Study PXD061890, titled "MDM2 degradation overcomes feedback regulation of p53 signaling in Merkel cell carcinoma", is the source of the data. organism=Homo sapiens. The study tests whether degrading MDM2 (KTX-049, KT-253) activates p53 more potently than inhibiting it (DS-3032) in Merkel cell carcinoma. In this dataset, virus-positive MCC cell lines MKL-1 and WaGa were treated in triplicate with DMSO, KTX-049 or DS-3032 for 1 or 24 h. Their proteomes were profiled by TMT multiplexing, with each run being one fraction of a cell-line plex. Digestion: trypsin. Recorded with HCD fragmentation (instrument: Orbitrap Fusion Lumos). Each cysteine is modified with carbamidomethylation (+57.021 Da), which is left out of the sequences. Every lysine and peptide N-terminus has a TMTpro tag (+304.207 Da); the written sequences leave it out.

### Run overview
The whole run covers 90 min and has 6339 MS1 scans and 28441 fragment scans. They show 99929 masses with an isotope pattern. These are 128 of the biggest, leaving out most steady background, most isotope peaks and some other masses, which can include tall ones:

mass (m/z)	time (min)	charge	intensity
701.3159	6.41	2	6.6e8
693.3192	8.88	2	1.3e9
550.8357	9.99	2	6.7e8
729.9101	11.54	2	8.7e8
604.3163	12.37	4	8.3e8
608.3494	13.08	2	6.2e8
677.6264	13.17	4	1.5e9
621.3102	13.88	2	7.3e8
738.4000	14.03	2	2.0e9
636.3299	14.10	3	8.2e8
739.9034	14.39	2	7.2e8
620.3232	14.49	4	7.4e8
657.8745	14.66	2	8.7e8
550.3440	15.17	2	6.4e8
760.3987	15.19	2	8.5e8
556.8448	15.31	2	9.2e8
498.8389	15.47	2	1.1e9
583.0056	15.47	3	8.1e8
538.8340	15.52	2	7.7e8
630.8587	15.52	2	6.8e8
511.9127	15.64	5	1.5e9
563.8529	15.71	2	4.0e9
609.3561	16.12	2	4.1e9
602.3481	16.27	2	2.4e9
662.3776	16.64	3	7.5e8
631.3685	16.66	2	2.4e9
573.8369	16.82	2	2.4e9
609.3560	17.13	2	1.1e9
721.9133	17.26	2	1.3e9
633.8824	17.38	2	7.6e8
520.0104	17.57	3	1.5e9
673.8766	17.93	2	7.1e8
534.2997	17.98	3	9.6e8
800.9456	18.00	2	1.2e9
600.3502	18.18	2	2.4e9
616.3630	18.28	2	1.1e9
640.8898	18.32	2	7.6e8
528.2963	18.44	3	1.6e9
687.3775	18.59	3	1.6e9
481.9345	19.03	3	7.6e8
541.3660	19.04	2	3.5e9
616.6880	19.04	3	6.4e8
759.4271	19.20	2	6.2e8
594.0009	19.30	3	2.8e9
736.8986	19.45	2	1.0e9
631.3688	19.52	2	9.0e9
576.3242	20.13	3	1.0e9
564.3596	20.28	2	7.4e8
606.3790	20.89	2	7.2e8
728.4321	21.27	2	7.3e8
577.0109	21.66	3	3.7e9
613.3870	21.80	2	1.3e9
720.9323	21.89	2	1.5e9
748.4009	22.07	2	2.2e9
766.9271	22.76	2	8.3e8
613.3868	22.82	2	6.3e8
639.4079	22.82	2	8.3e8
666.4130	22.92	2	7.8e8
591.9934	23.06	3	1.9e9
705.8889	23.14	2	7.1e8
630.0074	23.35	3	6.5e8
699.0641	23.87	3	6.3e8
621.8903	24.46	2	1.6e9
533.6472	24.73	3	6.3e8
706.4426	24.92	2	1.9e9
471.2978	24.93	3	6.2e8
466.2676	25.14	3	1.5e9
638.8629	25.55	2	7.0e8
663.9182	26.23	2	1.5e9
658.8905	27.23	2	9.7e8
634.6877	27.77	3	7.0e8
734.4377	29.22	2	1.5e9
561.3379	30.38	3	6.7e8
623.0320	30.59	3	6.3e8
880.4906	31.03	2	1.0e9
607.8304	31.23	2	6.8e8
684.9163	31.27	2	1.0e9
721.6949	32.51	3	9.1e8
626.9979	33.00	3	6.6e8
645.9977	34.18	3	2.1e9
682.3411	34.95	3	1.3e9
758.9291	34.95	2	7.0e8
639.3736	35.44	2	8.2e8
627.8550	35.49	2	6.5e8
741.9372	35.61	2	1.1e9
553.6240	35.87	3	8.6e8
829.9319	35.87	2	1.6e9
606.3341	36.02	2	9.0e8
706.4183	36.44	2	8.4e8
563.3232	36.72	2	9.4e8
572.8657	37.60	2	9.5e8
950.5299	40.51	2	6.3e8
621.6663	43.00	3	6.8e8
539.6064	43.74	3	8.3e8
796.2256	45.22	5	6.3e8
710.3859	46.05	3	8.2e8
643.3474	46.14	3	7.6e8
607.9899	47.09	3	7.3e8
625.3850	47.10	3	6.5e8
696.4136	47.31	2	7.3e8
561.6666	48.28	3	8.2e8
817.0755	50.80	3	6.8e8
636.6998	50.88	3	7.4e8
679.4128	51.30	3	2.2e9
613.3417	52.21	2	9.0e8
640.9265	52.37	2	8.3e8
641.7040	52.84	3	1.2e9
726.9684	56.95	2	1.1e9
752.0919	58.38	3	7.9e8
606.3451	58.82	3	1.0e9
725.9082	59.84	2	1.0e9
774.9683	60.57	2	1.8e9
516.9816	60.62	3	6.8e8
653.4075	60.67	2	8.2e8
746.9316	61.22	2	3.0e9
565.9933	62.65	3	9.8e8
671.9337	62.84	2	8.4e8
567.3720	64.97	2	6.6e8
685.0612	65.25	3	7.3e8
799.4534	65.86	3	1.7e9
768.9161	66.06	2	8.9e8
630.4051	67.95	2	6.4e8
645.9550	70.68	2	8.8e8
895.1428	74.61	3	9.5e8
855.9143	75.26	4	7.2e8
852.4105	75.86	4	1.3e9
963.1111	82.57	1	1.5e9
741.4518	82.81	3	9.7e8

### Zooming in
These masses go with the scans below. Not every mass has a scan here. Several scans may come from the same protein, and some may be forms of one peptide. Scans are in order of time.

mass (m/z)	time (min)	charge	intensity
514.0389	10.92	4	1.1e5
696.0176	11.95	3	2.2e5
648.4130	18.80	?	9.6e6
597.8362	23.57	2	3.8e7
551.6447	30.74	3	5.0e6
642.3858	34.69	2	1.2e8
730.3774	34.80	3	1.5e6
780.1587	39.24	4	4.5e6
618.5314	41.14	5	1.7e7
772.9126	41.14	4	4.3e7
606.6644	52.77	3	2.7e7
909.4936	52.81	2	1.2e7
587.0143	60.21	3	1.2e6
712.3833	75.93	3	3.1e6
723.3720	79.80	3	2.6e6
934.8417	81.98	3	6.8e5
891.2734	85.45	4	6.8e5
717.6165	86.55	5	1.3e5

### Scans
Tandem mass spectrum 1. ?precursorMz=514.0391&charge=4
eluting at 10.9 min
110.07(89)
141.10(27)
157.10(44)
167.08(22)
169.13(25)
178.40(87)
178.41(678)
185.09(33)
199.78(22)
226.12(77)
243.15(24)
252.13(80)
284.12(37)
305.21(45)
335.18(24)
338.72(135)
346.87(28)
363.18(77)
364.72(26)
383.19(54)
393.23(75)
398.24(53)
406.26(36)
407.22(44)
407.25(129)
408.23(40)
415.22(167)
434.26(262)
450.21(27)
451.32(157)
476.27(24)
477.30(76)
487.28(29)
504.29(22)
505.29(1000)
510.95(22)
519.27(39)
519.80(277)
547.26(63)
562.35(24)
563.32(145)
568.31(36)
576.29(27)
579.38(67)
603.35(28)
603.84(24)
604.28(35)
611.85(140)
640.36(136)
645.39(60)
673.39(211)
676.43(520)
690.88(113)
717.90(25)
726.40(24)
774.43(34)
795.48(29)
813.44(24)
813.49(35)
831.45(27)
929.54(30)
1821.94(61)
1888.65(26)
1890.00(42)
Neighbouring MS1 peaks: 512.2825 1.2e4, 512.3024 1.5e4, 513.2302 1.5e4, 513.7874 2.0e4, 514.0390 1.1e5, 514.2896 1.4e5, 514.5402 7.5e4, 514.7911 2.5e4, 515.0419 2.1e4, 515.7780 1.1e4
Ions assigned:
451.32: y1+
579.38: y2+
676.43: y3+
338.72: y3++
813.49: y4+
407.25: y4++
519.80: y6++
346.87: y6+++
563.32: y7++
611.85: y8++
408.23: y8+++
640.36: y9++
690.88: y10++
726.40: y11++
434.26: b1+
505.29: b2+
673.39: b4+
774.43: b5+
831.45: b6+
562.35: y2-NH3+
795.48: y4-H2O+
487.28: b2-H2O+
813.44: b6-H2O+
406.26: a1+
477.30: a2+
645.39: a4+
157.10: int(PS-CO)
167.08: int(PS-H2O)
185.09: int(PS)
226.12: int(PQ)
363.18: int(PQH)
450.21: int(SPQH)
547.26: int(PSPQH)
110.07: Imm-H
305.21: intact tag
Assignment: EAPATGPSPQHPQK 99%

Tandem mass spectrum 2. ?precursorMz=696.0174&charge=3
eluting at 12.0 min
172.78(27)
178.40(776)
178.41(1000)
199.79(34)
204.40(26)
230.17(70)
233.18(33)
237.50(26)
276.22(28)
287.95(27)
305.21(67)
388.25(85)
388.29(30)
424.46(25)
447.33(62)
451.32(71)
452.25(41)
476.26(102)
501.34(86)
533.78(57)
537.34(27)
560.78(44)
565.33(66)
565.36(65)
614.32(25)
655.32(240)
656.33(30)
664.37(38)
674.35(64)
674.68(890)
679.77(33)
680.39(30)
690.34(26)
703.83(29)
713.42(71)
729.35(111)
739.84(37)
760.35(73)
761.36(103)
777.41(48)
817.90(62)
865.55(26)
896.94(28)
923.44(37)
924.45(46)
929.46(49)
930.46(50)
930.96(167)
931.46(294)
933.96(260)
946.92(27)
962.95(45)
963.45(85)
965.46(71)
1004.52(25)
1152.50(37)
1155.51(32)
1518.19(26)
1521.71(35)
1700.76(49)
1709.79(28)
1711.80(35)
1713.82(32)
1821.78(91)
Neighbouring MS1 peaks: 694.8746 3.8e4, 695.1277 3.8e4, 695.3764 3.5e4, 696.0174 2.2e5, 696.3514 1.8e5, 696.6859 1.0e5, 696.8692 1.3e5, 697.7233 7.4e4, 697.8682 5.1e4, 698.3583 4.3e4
Ions assigned:
451.32: y1+
565.36: y2+
680.39: y3+
476.26: y5++
533.78: y6++
655.32: y8++
817.90: y11++
452.25: b1+
565.33: b2+
777.41: b4+
703.83: b9++
501.34: b2-CH4SO+
713.42: b4-CH4SO+
537.34: a2+
674.68: precursor-CH4SO+++
690.34: precursor-NH3+++
305.21: intact tag
Assignment: M(+15.99)IPDNEDRDDNK 99%

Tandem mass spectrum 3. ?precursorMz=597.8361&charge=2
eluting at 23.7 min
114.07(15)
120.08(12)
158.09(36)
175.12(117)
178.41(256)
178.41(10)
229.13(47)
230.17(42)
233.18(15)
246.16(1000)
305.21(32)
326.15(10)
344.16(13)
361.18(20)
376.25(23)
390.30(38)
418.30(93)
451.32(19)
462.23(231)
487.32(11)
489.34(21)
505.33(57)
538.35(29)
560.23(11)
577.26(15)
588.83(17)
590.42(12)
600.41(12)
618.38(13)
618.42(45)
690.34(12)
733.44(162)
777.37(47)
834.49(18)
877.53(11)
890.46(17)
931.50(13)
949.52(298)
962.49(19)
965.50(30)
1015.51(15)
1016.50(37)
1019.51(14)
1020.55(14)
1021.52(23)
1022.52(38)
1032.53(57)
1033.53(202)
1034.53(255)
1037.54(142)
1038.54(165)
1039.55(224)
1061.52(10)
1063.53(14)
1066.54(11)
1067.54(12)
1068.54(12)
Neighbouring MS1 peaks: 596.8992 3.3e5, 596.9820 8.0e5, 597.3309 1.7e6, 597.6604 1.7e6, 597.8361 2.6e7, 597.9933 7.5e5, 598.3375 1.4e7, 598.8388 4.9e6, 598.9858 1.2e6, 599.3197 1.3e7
Ions assigned:
175.12: y1+
246.16: y2+
361.18: y3+
462.23: y4+
577.26: y5+
690.34: y6+
777.37: y7+
418.30: b1+
505.33: b2+
618.42: b3+
733.44: b4+
834.49: b5+
949.52: b6+
1020.55: b7+
158.09: y1-NH3+
229.13: y2-NH3+
344.16: y3-NH3+
560.23: y5-NH3+
487.32: b2-H2O+
600.41: b3-H2O+
931.50: b6-H2O+
390.30: a1+
590.42: a3+
588.83: precursor-H2O++
305.21: intact tag
Assignment: LSLDTDAR 99%

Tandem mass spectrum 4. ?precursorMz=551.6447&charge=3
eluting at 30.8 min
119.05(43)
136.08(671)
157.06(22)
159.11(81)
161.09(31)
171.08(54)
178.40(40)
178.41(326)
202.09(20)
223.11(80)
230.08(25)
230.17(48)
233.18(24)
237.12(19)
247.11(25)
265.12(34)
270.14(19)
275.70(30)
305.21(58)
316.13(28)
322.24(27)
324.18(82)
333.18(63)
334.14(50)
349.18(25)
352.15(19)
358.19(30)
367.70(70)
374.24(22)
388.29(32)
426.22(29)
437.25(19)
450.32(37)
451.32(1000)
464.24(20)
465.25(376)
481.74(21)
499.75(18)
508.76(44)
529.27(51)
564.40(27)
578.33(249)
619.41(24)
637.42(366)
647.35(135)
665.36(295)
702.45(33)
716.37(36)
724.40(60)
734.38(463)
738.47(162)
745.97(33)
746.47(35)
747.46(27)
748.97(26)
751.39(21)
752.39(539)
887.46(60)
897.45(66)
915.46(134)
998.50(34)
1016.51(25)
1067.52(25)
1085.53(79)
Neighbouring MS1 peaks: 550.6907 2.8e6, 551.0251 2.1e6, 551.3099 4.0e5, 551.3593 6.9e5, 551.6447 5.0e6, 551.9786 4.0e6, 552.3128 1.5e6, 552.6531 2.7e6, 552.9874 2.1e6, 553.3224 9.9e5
Ions assigned:
451.32: y1+
275.70: y2++
637.42: y3+
738.47: y4+
465.25: b1+
578.33: b2+
665.36: b3+
752.39: b4+
915.46: b5+
1016.51: b6+
619.41: y3-H2O+
647.35: b3-H2O+
734.38: b4-H2O+
897.45: b5-H2O+
998.50: b6-H2O+
1085.53: b7-H2O+
437.25: a1+
724.40: a4+
887.46: a5+
237.12: int(YT-CO)
247.11: int(YT-H2O)
265.12: int(YT)
334.14: int(SYT-H2O)
352.15: int(SYT)
136.08: Imm-Y
305.21: intact tag
Assignment: CLSSYTSVK 99%

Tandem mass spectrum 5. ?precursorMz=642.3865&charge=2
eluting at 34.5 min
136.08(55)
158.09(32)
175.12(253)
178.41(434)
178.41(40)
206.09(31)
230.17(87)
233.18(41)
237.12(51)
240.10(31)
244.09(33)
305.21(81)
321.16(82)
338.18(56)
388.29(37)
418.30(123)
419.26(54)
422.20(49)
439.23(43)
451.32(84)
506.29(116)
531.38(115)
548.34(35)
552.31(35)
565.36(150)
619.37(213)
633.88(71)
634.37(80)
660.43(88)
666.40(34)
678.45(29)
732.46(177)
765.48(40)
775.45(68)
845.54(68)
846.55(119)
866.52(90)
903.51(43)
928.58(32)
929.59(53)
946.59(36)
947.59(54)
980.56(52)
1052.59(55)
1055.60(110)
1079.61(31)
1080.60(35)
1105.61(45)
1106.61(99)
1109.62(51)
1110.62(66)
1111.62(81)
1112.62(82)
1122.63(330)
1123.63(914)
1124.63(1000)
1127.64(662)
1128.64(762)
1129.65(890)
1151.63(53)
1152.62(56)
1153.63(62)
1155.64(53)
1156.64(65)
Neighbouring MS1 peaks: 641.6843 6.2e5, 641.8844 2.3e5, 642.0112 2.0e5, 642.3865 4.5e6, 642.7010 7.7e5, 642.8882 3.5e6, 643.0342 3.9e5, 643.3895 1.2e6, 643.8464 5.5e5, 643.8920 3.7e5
Ions assigned:
175.12: y1+
338.18: y2+
439.23: y3+
552.31: y4+
419.26: b1+
506.29: b2+
619.37: b3+
732.46: b4+
845.54: b5+
946.59: b6+
158.09: y1-NH3+
321.16: y2-NH3+
422.20: y3-NH3+
928.58: b6-H2O+
136.08: Imm-Y
305.21: intact tag
Assignment: NSIILTYR 99%

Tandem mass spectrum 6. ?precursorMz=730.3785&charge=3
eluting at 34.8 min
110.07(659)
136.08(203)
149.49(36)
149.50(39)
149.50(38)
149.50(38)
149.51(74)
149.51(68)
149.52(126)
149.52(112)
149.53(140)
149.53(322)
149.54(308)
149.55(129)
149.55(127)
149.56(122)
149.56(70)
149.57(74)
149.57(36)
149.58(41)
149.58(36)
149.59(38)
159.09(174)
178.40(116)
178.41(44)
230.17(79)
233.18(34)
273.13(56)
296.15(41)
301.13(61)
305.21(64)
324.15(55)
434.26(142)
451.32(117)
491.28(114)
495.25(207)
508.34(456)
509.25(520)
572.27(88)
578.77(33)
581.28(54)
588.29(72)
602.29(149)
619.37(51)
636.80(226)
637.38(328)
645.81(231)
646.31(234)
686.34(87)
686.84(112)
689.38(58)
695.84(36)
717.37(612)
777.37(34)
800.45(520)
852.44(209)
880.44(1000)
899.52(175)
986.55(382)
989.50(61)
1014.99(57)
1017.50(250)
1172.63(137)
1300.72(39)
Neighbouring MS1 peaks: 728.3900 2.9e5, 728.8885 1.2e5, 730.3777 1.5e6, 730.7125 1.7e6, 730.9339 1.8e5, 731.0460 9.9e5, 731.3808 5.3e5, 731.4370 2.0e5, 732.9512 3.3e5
Ions assigned:
451.32: y1+
508.34: y2+
637.38: y3+
800.45: y4+
899.52: y5+
986.55: y6+
1172.63: y7+
434.26: b1+
491.28: b2+
717.37: b4+
880.44: b5+
1017.50: b6+
509.25: b6++
602.29: b7++
645.81: b8++
619.37: y3-H2O+
636.80: b8-H2O++
686.34: b9-H2O++
689.38: a4+
852.44: a5+
989.50: a6+
273.13: int(YH-CO)
296.15: int(HW-CO)
301.13: int(YH)
324.15: int(HW)
110.07: Imm-H
136.08: Imm-Y
159.09: Imm-W
305.21: intact tag
646.31: b8++ iso1
686.84: b9-H2O++ iso1
Assignment: EGPEYHWSVYEGK 99%

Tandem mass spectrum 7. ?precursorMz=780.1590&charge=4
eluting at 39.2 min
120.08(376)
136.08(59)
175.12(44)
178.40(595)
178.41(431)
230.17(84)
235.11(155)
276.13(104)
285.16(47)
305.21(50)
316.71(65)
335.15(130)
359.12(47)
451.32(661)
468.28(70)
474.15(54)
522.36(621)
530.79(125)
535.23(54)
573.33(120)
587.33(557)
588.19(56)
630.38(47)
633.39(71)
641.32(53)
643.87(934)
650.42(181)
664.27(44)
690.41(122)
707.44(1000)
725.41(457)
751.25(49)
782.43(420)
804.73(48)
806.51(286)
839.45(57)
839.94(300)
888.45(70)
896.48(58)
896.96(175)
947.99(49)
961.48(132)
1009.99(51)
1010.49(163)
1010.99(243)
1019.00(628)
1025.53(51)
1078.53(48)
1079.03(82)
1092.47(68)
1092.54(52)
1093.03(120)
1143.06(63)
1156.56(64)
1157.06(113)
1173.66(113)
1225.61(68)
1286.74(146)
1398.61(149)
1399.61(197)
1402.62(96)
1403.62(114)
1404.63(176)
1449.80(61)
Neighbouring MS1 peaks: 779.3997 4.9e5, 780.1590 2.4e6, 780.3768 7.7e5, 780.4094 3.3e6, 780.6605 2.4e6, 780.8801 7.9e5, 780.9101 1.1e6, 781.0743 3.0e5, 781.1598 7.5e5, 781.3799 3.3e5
Ions assigned:
451.32: y1+
522.36: y2+
650.42: y3+
707.44: y4+
806.51: y5+
530.79: b7++
1173.66: b8+
587.33: b8++
1286.74: b9+
643.87: b9++
1449.80: b10+
725.41: b10++
782.43: b11++
839.94: b12++
896.96: b13++
961.48: b14++
1019.00: b15++
1092.54: b16++
1156.56: b17++
633.39: y3-NH3+
690.41: y4-NH3+
888.45: b13-NH3++
1009.99: b15-H2O++
1010.49: b15-NH3++
1225.61: b19-H2O++
276.13: int(FQ)
285.16: int(QVG)
359.12: int(N(+0.98)NE)
474.15: int(N(+0.98)NED)
120.08: Imm-F
136.08: Imm-Y
305.21: intact tag
1010.99: b15-NH3++ iso1
1093.03: b16++ iso1
1157.06: b17++ iso1
Assignment: TSRPENAIIYNN(+0.98)NEDFQVGQAK 65% or TSRPENAIIYNNN(+0.98)EDFQVGQAK 30%
Same sequence; the site is what is uncertain.

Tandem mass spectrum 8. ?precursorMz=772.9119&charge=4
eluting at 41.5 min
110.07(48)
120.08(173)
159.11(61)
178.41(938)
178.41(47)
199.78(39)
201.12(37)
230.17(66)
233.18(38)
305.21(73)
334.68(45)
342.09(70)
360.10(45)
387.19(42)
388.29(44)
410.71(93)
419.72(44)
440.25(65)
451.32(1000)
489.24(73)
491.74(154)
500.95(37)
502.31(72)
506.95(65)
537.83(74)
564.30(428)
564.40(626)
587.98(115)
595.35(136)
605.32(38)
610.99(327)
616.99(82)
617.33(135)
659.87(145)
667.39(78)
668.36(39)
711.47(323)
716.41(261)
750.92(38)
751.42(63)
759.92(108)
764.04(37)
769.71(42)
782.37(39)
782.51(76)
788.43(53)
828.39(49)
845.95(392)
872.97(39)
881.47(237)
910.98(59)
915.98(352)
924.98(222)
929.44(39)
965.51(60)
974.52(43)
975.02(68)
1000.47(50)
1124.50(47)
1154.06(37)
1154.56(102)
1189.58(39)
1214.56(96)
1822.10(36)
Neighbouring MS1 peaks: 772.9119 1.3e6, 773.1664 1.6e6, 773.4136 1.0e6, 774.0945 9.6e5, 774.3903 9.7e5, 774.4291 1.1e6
Ions assigned:
451.32: y1+
564.40: y2+
711.47: y3+
782.51: y4+
502.31: b3++
537.83: b4++
595.35: b5++
659.87: b6++
440.25: b6+++
716.41: b7++
759.92: b8++
506.95: b8+++
788.43: b9++
845.95: b10++
564.30: b10+++
881.47: b11++
587.98: b11+++
924.98: b12++
616.99: b12+++
974.52: b13++
1154.06: b16++
769.71: b16+++
1189.58: b17++
750.92: b8-H2O++
915.98: b12-H2O++
965.51: b13-H2O++
201.12: int(LS)
342.09: int(EDD-H2O)
360.10: int(EDD)
387.19: int(ELSG)
110.07: Imm-H
120.08: Imm-F
305.21: intact tag
617.33: b12+++ iso1
751.42: b8-H2O++ iso1
975.02: b13++ iso1
Assignment: KHEADELSGDASVEDDAFIK 99%

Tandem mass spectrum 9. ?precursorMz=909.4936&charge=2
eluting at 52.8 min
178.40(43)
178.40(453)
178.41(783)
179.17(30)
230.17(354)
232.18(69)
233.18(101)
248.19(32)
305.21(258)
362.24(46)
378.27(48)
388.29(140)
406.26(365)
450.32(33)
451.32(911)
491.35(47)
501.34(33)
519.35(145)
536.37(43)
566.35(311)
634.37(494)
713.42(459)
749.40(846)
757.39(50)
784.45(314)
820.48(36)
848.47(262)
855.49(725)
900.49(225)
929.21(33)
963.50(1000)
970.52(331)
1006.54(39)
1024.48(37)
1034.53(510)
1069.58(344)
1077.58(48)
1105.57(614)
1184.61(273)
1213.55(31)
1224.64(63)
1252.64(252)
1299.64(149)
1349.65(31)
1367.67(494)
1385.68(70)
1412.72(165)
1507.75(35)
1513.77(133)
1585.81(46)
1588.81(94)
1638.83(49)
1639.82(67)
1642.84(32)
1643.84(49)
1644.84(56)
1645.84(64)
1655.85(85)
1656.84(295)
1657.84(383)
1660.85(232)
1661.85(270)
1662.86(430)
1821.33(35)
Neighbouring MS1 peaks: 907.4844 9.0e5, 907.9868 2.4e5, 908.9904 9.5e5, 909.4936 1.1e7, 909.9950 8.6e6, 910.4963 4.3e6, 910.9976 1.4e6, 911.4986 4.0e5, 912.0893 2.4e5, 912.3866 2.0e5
Ions assigned:
451.32: y1+
566.35: y2+
713.42: y3+
784.45: y4+
855.49: y5+
970.52: y6+
1069.58: y7+
1184.61: y8+
1299.64: y9+
1412.72: y10+
406.26: b1+
519.35: b2+
634.37: b3+
749.40: b4+
848.47: b5+
963.50: b6+
1034.53: b7+
1105.57: b8+
1252.64: b9+
1367.67: b10+
501.34: b2-H2O+
1349.65: b10-H2O+
378.27: a1+
491.35: a2+
820.48: a5+
1006.54: a7+
1077.58: a8+
1224.64: a9+
900.49: precursor-H2O++
305.21: intact tag
Assignment: TLDDVDAAFDK 99%

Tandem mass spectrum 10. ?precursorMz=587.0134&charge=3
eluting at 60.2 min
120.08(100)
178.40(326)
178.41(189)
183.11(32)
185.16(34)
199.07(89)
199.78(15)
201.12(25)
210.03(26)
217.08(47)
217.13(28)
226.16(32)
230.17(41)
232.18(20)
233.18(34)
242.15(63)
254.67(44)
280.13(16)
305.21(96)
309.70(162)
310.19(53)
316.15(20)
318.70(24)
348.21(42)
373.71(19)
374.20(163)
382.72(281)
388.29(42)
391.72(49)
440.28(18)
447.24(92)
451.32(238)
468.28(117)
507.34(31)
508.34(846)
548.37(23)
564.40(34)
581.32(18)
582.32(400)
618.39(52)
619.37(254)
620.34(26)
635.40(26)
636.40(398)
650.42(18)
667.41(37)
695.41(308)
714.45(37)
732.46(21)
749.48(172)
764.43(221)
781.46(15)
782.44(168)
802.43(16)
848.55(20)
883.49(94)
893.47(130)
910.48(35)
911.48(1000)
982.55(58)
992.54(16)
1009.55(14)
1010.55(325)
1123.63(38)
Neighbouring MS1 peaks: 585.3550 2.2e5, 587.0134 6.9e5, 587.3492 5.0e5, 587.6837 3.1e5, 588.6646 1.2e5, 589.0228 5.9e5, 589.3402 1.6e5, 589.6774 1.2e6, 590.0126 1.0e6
Ions assigned:
451.32: y1+
226.16: y1++
508.34: y2+
254.67: y2++
636.40: y3+
318.70: y3++
749.48: y4+
848.55: y5+
468.28: b1+
582.32: b2+
695.41: b3+
782.44: b4+
911.48: b5+
1010.55: b6+
1123.63: b7+
618.39: y3-H2O+
619.37: y3-NH3+
310.19: y3-NH3++
732.46: y4-NH3+
764.43: b4-H2O+
893.47: b5-H2O+
992.54: b6-H2O+
440.28: a1+
667.41: a3+
883.49: a5+
982.55: a6+
183.11: int(LS-H2O)
199.07: int(SE-H2O)
201.12: int(LS)
217.08: int(SE)
242.15: int(LQ)
316.15: int(SEV)
305.21: intact tag
Assignment: YNLSEVLQGK 99%

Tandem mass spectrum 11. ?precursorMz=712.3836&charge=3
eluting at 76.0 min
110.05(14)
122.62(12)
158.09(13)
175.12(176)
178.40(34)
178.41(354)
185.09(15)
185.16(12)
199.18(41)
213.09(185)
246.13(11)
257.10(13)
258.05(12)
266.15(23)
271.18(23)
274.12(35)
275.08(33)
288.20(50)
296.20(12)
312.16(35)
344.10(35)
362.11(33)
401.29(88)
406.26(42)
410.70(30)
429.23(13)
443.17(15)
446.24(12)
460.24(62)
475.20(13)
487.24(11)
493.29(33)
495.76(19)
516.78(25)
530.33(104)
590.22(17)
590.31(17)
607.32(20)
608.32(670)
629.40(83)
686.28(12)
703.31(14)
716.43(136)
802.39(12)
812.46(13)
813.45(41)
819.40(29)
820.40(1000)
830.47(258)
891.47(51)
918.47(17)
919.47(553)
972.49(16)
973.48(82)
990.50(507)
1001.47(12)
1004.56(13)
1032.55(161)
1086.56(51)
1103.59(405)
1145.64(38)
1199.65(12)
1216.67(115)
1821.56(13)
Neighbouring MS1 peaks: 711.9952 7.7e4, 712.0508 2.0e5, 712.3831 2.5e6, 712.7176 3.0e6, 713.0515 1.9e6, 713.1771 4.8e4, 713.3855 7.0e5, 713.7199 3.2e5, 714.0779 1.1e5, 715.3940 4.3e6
Ions assigned:
175.12: y1+
288.20: y2+
401.29: y3+
530.33: y4+
629.40: y5+
716.43: y6+
830.47: y7+
990.50: y8+
495.76: y8++
1103.59: y9+
1216.67: y10+
406.26: b1+
493.29: b2+
608.32: b3+
820.40: b5+
919.47: b6+
1032.55: b7+
1145.64: b8+
158.09: y1-NH3+
271.18: y2-NH3+
812.46: y7-H2O+
813.45: y7-NH3+
972.49: y8-H2O+
973.48: y8-NH3+
487.24: y8-NH3++
1086.56: y9-NH3+
1199.65: y10-NH3+
590.31: b3-H2O+
802.39: b5-H2O+
891.47: a6+
1004.56: a7+
185.09: int(DP-CO)
213.09: int(DP)
246.13: int(LC-CO)
274.12: int(LC)
275.08: int(CN)
312.16: int(PDV)
344.10: int(CNS-H2O)
362.11: int(CNS)
429.23: int(SVEL)
475.20: int(LCNS)
Assignment: TSDPDVILCNSVELIR 99%

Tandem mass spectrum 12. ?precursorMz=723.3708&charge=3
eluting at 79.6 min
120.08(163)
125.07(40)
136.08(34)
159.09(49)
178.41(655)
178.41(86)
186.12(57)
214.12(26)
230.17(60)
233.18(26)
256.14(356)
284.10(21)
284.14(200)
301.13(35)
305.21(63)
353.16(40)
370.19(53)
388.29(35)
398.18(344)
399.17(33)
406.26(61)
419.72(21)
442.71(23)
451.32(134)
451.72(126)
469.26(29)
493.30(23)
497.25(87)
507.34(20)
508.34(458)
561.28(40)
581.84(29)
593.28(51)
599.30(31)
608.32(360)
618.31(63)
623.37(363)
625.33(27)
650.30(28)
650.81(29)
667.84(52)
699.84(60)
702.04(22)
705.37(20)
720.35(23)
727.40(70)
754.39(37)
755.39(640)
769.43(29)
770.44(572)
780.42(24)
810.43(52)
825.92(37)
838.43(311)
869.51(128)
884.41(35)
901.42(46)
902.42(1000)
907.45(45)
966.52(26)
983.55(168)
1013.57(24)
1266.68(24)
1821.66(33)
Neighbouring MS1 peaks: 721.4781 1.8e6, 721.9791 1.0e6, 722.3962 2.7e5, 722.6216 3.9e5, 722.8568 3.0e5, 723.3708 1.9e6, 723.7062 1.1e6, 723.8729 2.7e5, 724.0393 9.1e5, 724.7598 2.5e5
Ions assigned:
451.32: y1+
508.34: y2+
623.37: y3+
770.44: y4+
869.51: y5+
983.55: y6+
1266.68: y8+
406.26: b1+
493.30: b2+
608.32: b3+
755.39: b4+
902.42: b5+
966.52: y6-NH3+
625.33: y8-NH3++
838.43: b5-CH4SO+
884.41: b5-H2O+
727.40: a4+
702.04: precursor-CH4SO+++
186.12: int(NV-CO)
214.12: int(NV)
256.14: int(PW-CO)
284.14: int(PW)
301.13: int(WN)
398.18: int(PWN)
497.25: int(PWNV)
120.08: Imm-F
159.09: Imm-W
305.21: intact tag
Assignment: TSDFM(+15.99)PWNVFDGK 99%

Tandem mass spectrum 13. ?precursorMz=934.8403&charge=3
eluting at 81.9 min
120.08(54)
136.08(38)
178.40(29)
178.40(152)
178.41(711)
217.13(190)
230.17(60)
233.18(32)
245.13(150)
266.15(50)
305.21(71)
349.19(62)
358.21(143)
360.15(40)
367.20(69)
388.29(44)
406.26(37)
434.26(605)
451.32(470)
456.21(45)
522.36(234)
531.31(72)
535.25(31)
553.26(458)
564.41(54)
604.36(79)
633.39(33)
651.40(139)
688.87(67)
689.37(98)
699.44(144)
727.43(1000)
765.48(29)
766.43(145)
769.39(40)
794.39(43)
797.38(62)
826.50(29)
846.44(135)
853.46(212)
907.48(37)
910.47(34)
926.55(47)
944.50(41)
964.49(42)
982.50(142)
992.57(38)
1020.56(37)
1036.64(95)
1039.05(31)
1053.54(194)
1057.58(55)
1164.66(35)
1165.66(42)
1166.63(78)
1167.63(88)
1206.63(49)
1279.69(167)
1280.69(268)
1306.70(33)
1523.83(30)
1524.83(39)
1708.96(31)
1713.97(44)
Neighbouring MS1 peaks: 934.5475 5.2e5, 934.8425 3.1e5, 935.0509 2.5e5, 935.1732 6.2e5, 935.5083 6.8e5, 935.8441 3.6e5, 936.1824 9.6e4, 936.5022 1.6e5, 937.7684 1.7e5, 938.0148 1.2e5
Ions assigned:
451.32: y1+
522.36: y2+
651.40: y3+
766.43: y4+
853.46: y5+
982.50: y6+
1053.54: y7+
1166.63: y8+
434.26: b1+
531.31: b2+
727.43: b4+
992.57: b7+
1164.66: b9+
1279.69: b10+
633.39: y3-H2O+
964.49: y6-H2O+
406.26: a1+
699.44: a4+
217.13: int(PF-CO)
245.13: int(PF)
266.15: int(PPA)
358.21: int(PFL)
360.15: int(DPF)
367.20: int(PPAT)
456.21: int(PATAD)
553.26: int(PPATAD)
120.08: Imm-F
305.21: intact tag
1165.66: b9+ iso1
1167.63: y8+ iso1
Assignment: EPPVPPATADPFLLAESDEAK 99%

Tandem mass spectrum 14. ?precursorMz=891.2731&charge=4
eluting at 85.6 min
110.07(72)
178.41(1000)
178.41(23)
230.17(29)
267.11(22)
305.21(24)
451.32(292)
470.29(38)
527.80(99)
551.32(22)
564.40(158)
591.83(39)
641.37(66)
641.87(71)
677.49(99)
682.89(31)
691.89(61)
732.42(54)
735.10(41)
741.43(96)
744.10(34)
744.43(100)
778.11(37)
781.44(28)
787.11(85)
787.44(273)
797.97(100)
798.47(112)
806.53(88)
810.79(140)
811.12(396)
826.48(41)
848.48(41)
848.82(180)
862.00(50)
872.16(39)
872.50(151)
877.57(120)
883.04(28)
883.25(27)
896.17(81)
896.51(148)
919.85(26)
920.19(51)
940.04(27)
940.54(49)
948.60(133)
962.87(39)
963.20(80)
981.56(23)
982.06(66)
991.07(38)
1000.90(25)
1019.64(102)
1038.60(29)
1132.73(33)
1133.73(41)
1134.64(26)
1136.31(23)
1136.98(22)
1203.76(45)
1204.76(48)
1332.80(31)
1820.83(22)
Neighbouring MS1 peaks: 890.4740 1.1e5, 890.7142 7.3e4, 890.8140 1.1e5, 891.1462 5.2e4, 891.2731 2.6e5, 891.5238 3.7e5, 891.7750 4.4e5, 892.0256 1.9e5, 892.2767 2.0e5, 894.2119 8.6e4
Ions assigned:
451.32: y1+
564.40: y2+
677.49: y3+
806.53: y4+
877.57: y5+
948.60: y6+
1019.64: y7+
1132.73: y8+
1203.76: y9+
1332.80: y10+
470.29: b3++
527.80: b4++
591.83: b5++
641.37: b6++
691.89: b7++
741.43: b8++
797.97: b9++
826.48: b10++
862.00: b11++
940.04: b13++
744.10: b16+++
787.11: b17+++
810.79: b18+++
848.48: b19+++
872.16: b20+++
682.89: b7-H2O++
732.42: b8-H2O++
981.56: b14-H2O++
982.06: b14-NH3++
1038.60: b15-NH3++
267.11: int(HE)
110.07: Imm-H
305.21: intact tag
641.87: b6++ iso1
798.47: b9++ iso1
811.12: b18+++ iso1
940.54: b13++ iso1
1133.73: y8+ iso1
1204.76: y9+ iso1
Assignment: SKDDQVTVIGAGVTLHEALAAAELLK 99%

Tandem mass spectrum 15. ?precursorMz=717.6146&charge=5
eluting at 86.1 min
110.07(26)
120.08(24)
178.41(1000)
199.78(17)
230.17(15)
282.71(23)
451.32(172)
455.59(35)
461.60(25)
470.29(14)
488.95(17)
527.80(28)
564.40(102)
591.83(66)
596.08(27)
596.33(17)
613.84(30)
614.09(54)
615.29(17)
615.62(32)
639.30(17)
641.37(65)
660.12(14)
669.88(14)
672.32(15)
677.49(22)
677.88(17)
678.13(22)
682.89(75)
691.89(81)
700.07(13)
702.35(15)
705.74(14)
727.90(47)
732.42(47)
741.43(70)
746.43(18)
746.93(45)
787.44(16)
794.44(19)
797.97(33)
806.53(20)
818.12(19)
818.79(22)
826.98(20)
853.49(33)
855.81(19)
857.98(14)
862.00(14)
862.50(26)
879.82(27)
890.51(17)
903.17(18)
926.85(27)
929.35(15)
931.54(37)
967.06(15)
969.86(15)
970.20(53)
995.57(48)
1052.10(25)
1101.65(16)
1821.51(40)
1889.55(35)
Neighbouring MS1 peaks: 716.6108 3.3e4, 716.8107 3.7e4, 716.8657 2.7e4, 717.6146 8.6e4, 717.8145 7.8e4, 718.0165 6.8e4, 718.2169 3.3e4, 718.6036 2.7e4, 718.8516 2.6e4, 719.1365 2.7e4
Against scan 14, the neutral mass is about 21.97 Da heavier. Recurring here: that scan's b7++, b8++, b9++, b11++, y1+, y2+, y3+ and y4+. Moved by the same mass, divided by the ion's charge: scan 14's b17+++ to 794.44, b18+++ to 818.12, b19+++ to 855.81.
Ions assigned:
451.32: y1+
564.40: y2+
282.71: y2++
677.49: y3+
806.53: y4+
746.43: y11++
853.49: y13++
931.54: y15++
967.06: y16++
995.57: y17++
1052.10: y18++
1101.65: y19++
470.29: b3++
527.80: b4++
591.83: b5++
641.37: b6++
691.89: b7++
741.43: b8++
797.97: b9++
862.00: b11++
890.51: b12++
794.44: b17+++
818.12: b18+++
855.81: b19+++
903.17: b21+++
926.85: b22+++
969.86: b23+++
682.89: b7-H2O++
732.42: b8-H2O++
110.07: Imm-H
862.50: b11++ iso1
Assignment: SKDDQVTVIGAGVTLHEALAAAELLK plus a sodium ion in place of a proton (+21.982 Da), site not determined 90%

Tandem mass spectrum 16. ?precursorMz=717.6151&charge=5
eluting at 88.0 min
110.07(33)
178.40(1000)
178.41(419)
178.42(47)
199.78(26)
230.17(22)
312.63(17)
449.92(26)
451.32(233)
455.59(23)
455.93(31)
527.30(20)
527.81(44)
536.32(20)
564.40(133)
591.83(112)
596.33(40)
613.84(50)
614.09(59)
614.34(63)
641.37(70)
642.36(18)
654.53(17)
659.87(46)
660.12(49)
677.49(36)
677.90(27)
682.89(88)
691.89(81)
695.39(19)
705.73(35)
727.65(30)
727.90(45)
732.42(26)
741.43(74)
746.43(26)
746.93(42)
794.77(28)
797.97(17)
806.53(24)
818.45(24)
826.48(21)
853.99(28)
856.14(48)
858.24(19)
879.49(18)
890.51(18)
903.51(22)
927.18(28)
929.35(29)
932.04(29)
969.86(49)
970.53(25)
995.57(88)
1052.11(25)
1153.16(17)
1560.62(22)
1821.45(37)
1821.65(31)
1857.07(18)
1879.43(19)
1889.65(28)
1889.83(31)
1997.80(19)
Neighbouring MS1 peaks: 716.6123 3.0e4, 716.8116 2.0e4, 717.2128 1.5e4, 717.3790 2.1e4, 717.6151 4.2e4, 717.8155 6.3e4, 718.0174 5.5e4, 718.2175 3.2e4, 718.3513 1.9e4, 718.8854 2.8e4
Same precursor as scan 15, but 2 min later. Shared peaks include scan 15's b23+++, y1+, y2+, y3+, y4+, y11++, y17++ and y18++.
Ions assigned:
451.32: y1+
564.40: y2+
677.49: y3+
806.53: y4+
677.90: y10++
746.43: y11++
995.57: y17++
1052.11: y18++
527.81: b4++
591.83: b5++
641.37: b6++
691.89: b7++
741.43: b8++
797.97: b9++
826.48: b10++
890.51: b12++
879.49: b20+++
969.86: b23+++
682.89: b7-H2O++
732.42: b8-H2O++
110.07: Imm-H
746.93: y11++ iso1
Assignment: SKDDQVTVIGAGVTLHEALAAAELLK + a sodium ion in place of a proton (+21.982 Da) (site open) 90%

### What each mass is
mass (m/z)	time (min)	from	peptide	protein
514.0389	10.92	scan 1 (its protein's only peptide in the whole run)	EAPATGPSPQHPQK	SHARPIN (rests on one peptide)
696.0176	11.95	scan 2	M(+15.99)IPDNEDRDDNK	SEMA3E
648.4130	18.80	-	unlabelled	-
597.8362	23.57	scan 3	LSLDTDAR	SLTM
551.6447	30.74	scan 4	CLSSYTSVK	FAM120B
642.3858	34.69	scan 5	NSIILTYR	CPSF2
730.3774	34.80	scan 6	EGPEYHWSVYEGK	SEMA3E
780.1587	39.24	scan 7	TSRPENAIIYNN(+0.98)NEDFQVGQAK (site uncertain)	TKT
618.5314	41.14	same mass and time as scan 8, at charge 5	KHEADELSGDASVEDDAFIK	SLTM
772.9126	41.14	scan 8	KHEADELSGDASVEDDAFIK	SLTM
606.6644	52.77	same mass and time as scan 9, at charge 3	TLDDVDAAFDK	CPSF2
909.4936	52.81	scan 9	TLDDVDAAFDK	CPSF2
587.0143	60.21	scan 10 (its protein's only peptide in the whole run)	YNLSEVLQGK	ASPH (or a close relative) (rests on one peptide)
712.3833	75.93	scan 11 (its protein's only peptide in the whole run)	TSDPDVILCNSVELIR	SLC7A6OS (rests on one peptide)
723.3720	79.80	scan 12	TSDFM(+15.99)PWNVFDGK	FAM120B
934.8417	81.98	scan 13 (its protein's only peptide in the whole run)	EPPVPPATADPFLLAESDEAK	LZTS2 (rests on one peptide)
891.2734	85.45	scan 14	SKDDQVTVIGAGVTLHEALAAAELLK	TKT
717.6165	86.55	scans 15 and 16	SKDDQVTVIGAGVTLHEALAAAELLK with a sodium ion in place of a proton (+21.982 Da) (unlocalised)	TKT

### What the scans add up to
- Scans 2 and 6: 2 peptides of Semaphorin-3E (SEMA3E, O15041). These scans cover residues 232-243 and 361-373 of its 775 residues.
- Scans 3 and 8: 2 peptides of SAFB-like transcription modulator (SLTM, Q9NWH9). These scans cover residues 86-105 and 747-754 of its 1034 residues.
- Scans 4 and 12: 2 peptides of Constitutive coactivator of peroxisome proliferator-activated receptor gamma (FAM120B, Q96EK7). These scans cover residues 246-254 and 796-808 of its 910 residues.
- Scans 5 and 9: 2 peptides of Cleavage and polyadenylation specificity factor subunit 2 (CPSF2, Q9P2I0). These scans cover residues 115-125 and 351-358 of its 782 residues.
- Scans 7, 14, 15 and 16: 2 peptides of Transketolase (TKT, P29401). These scans cover residues 472-493 and 498-523 of its 623 residues.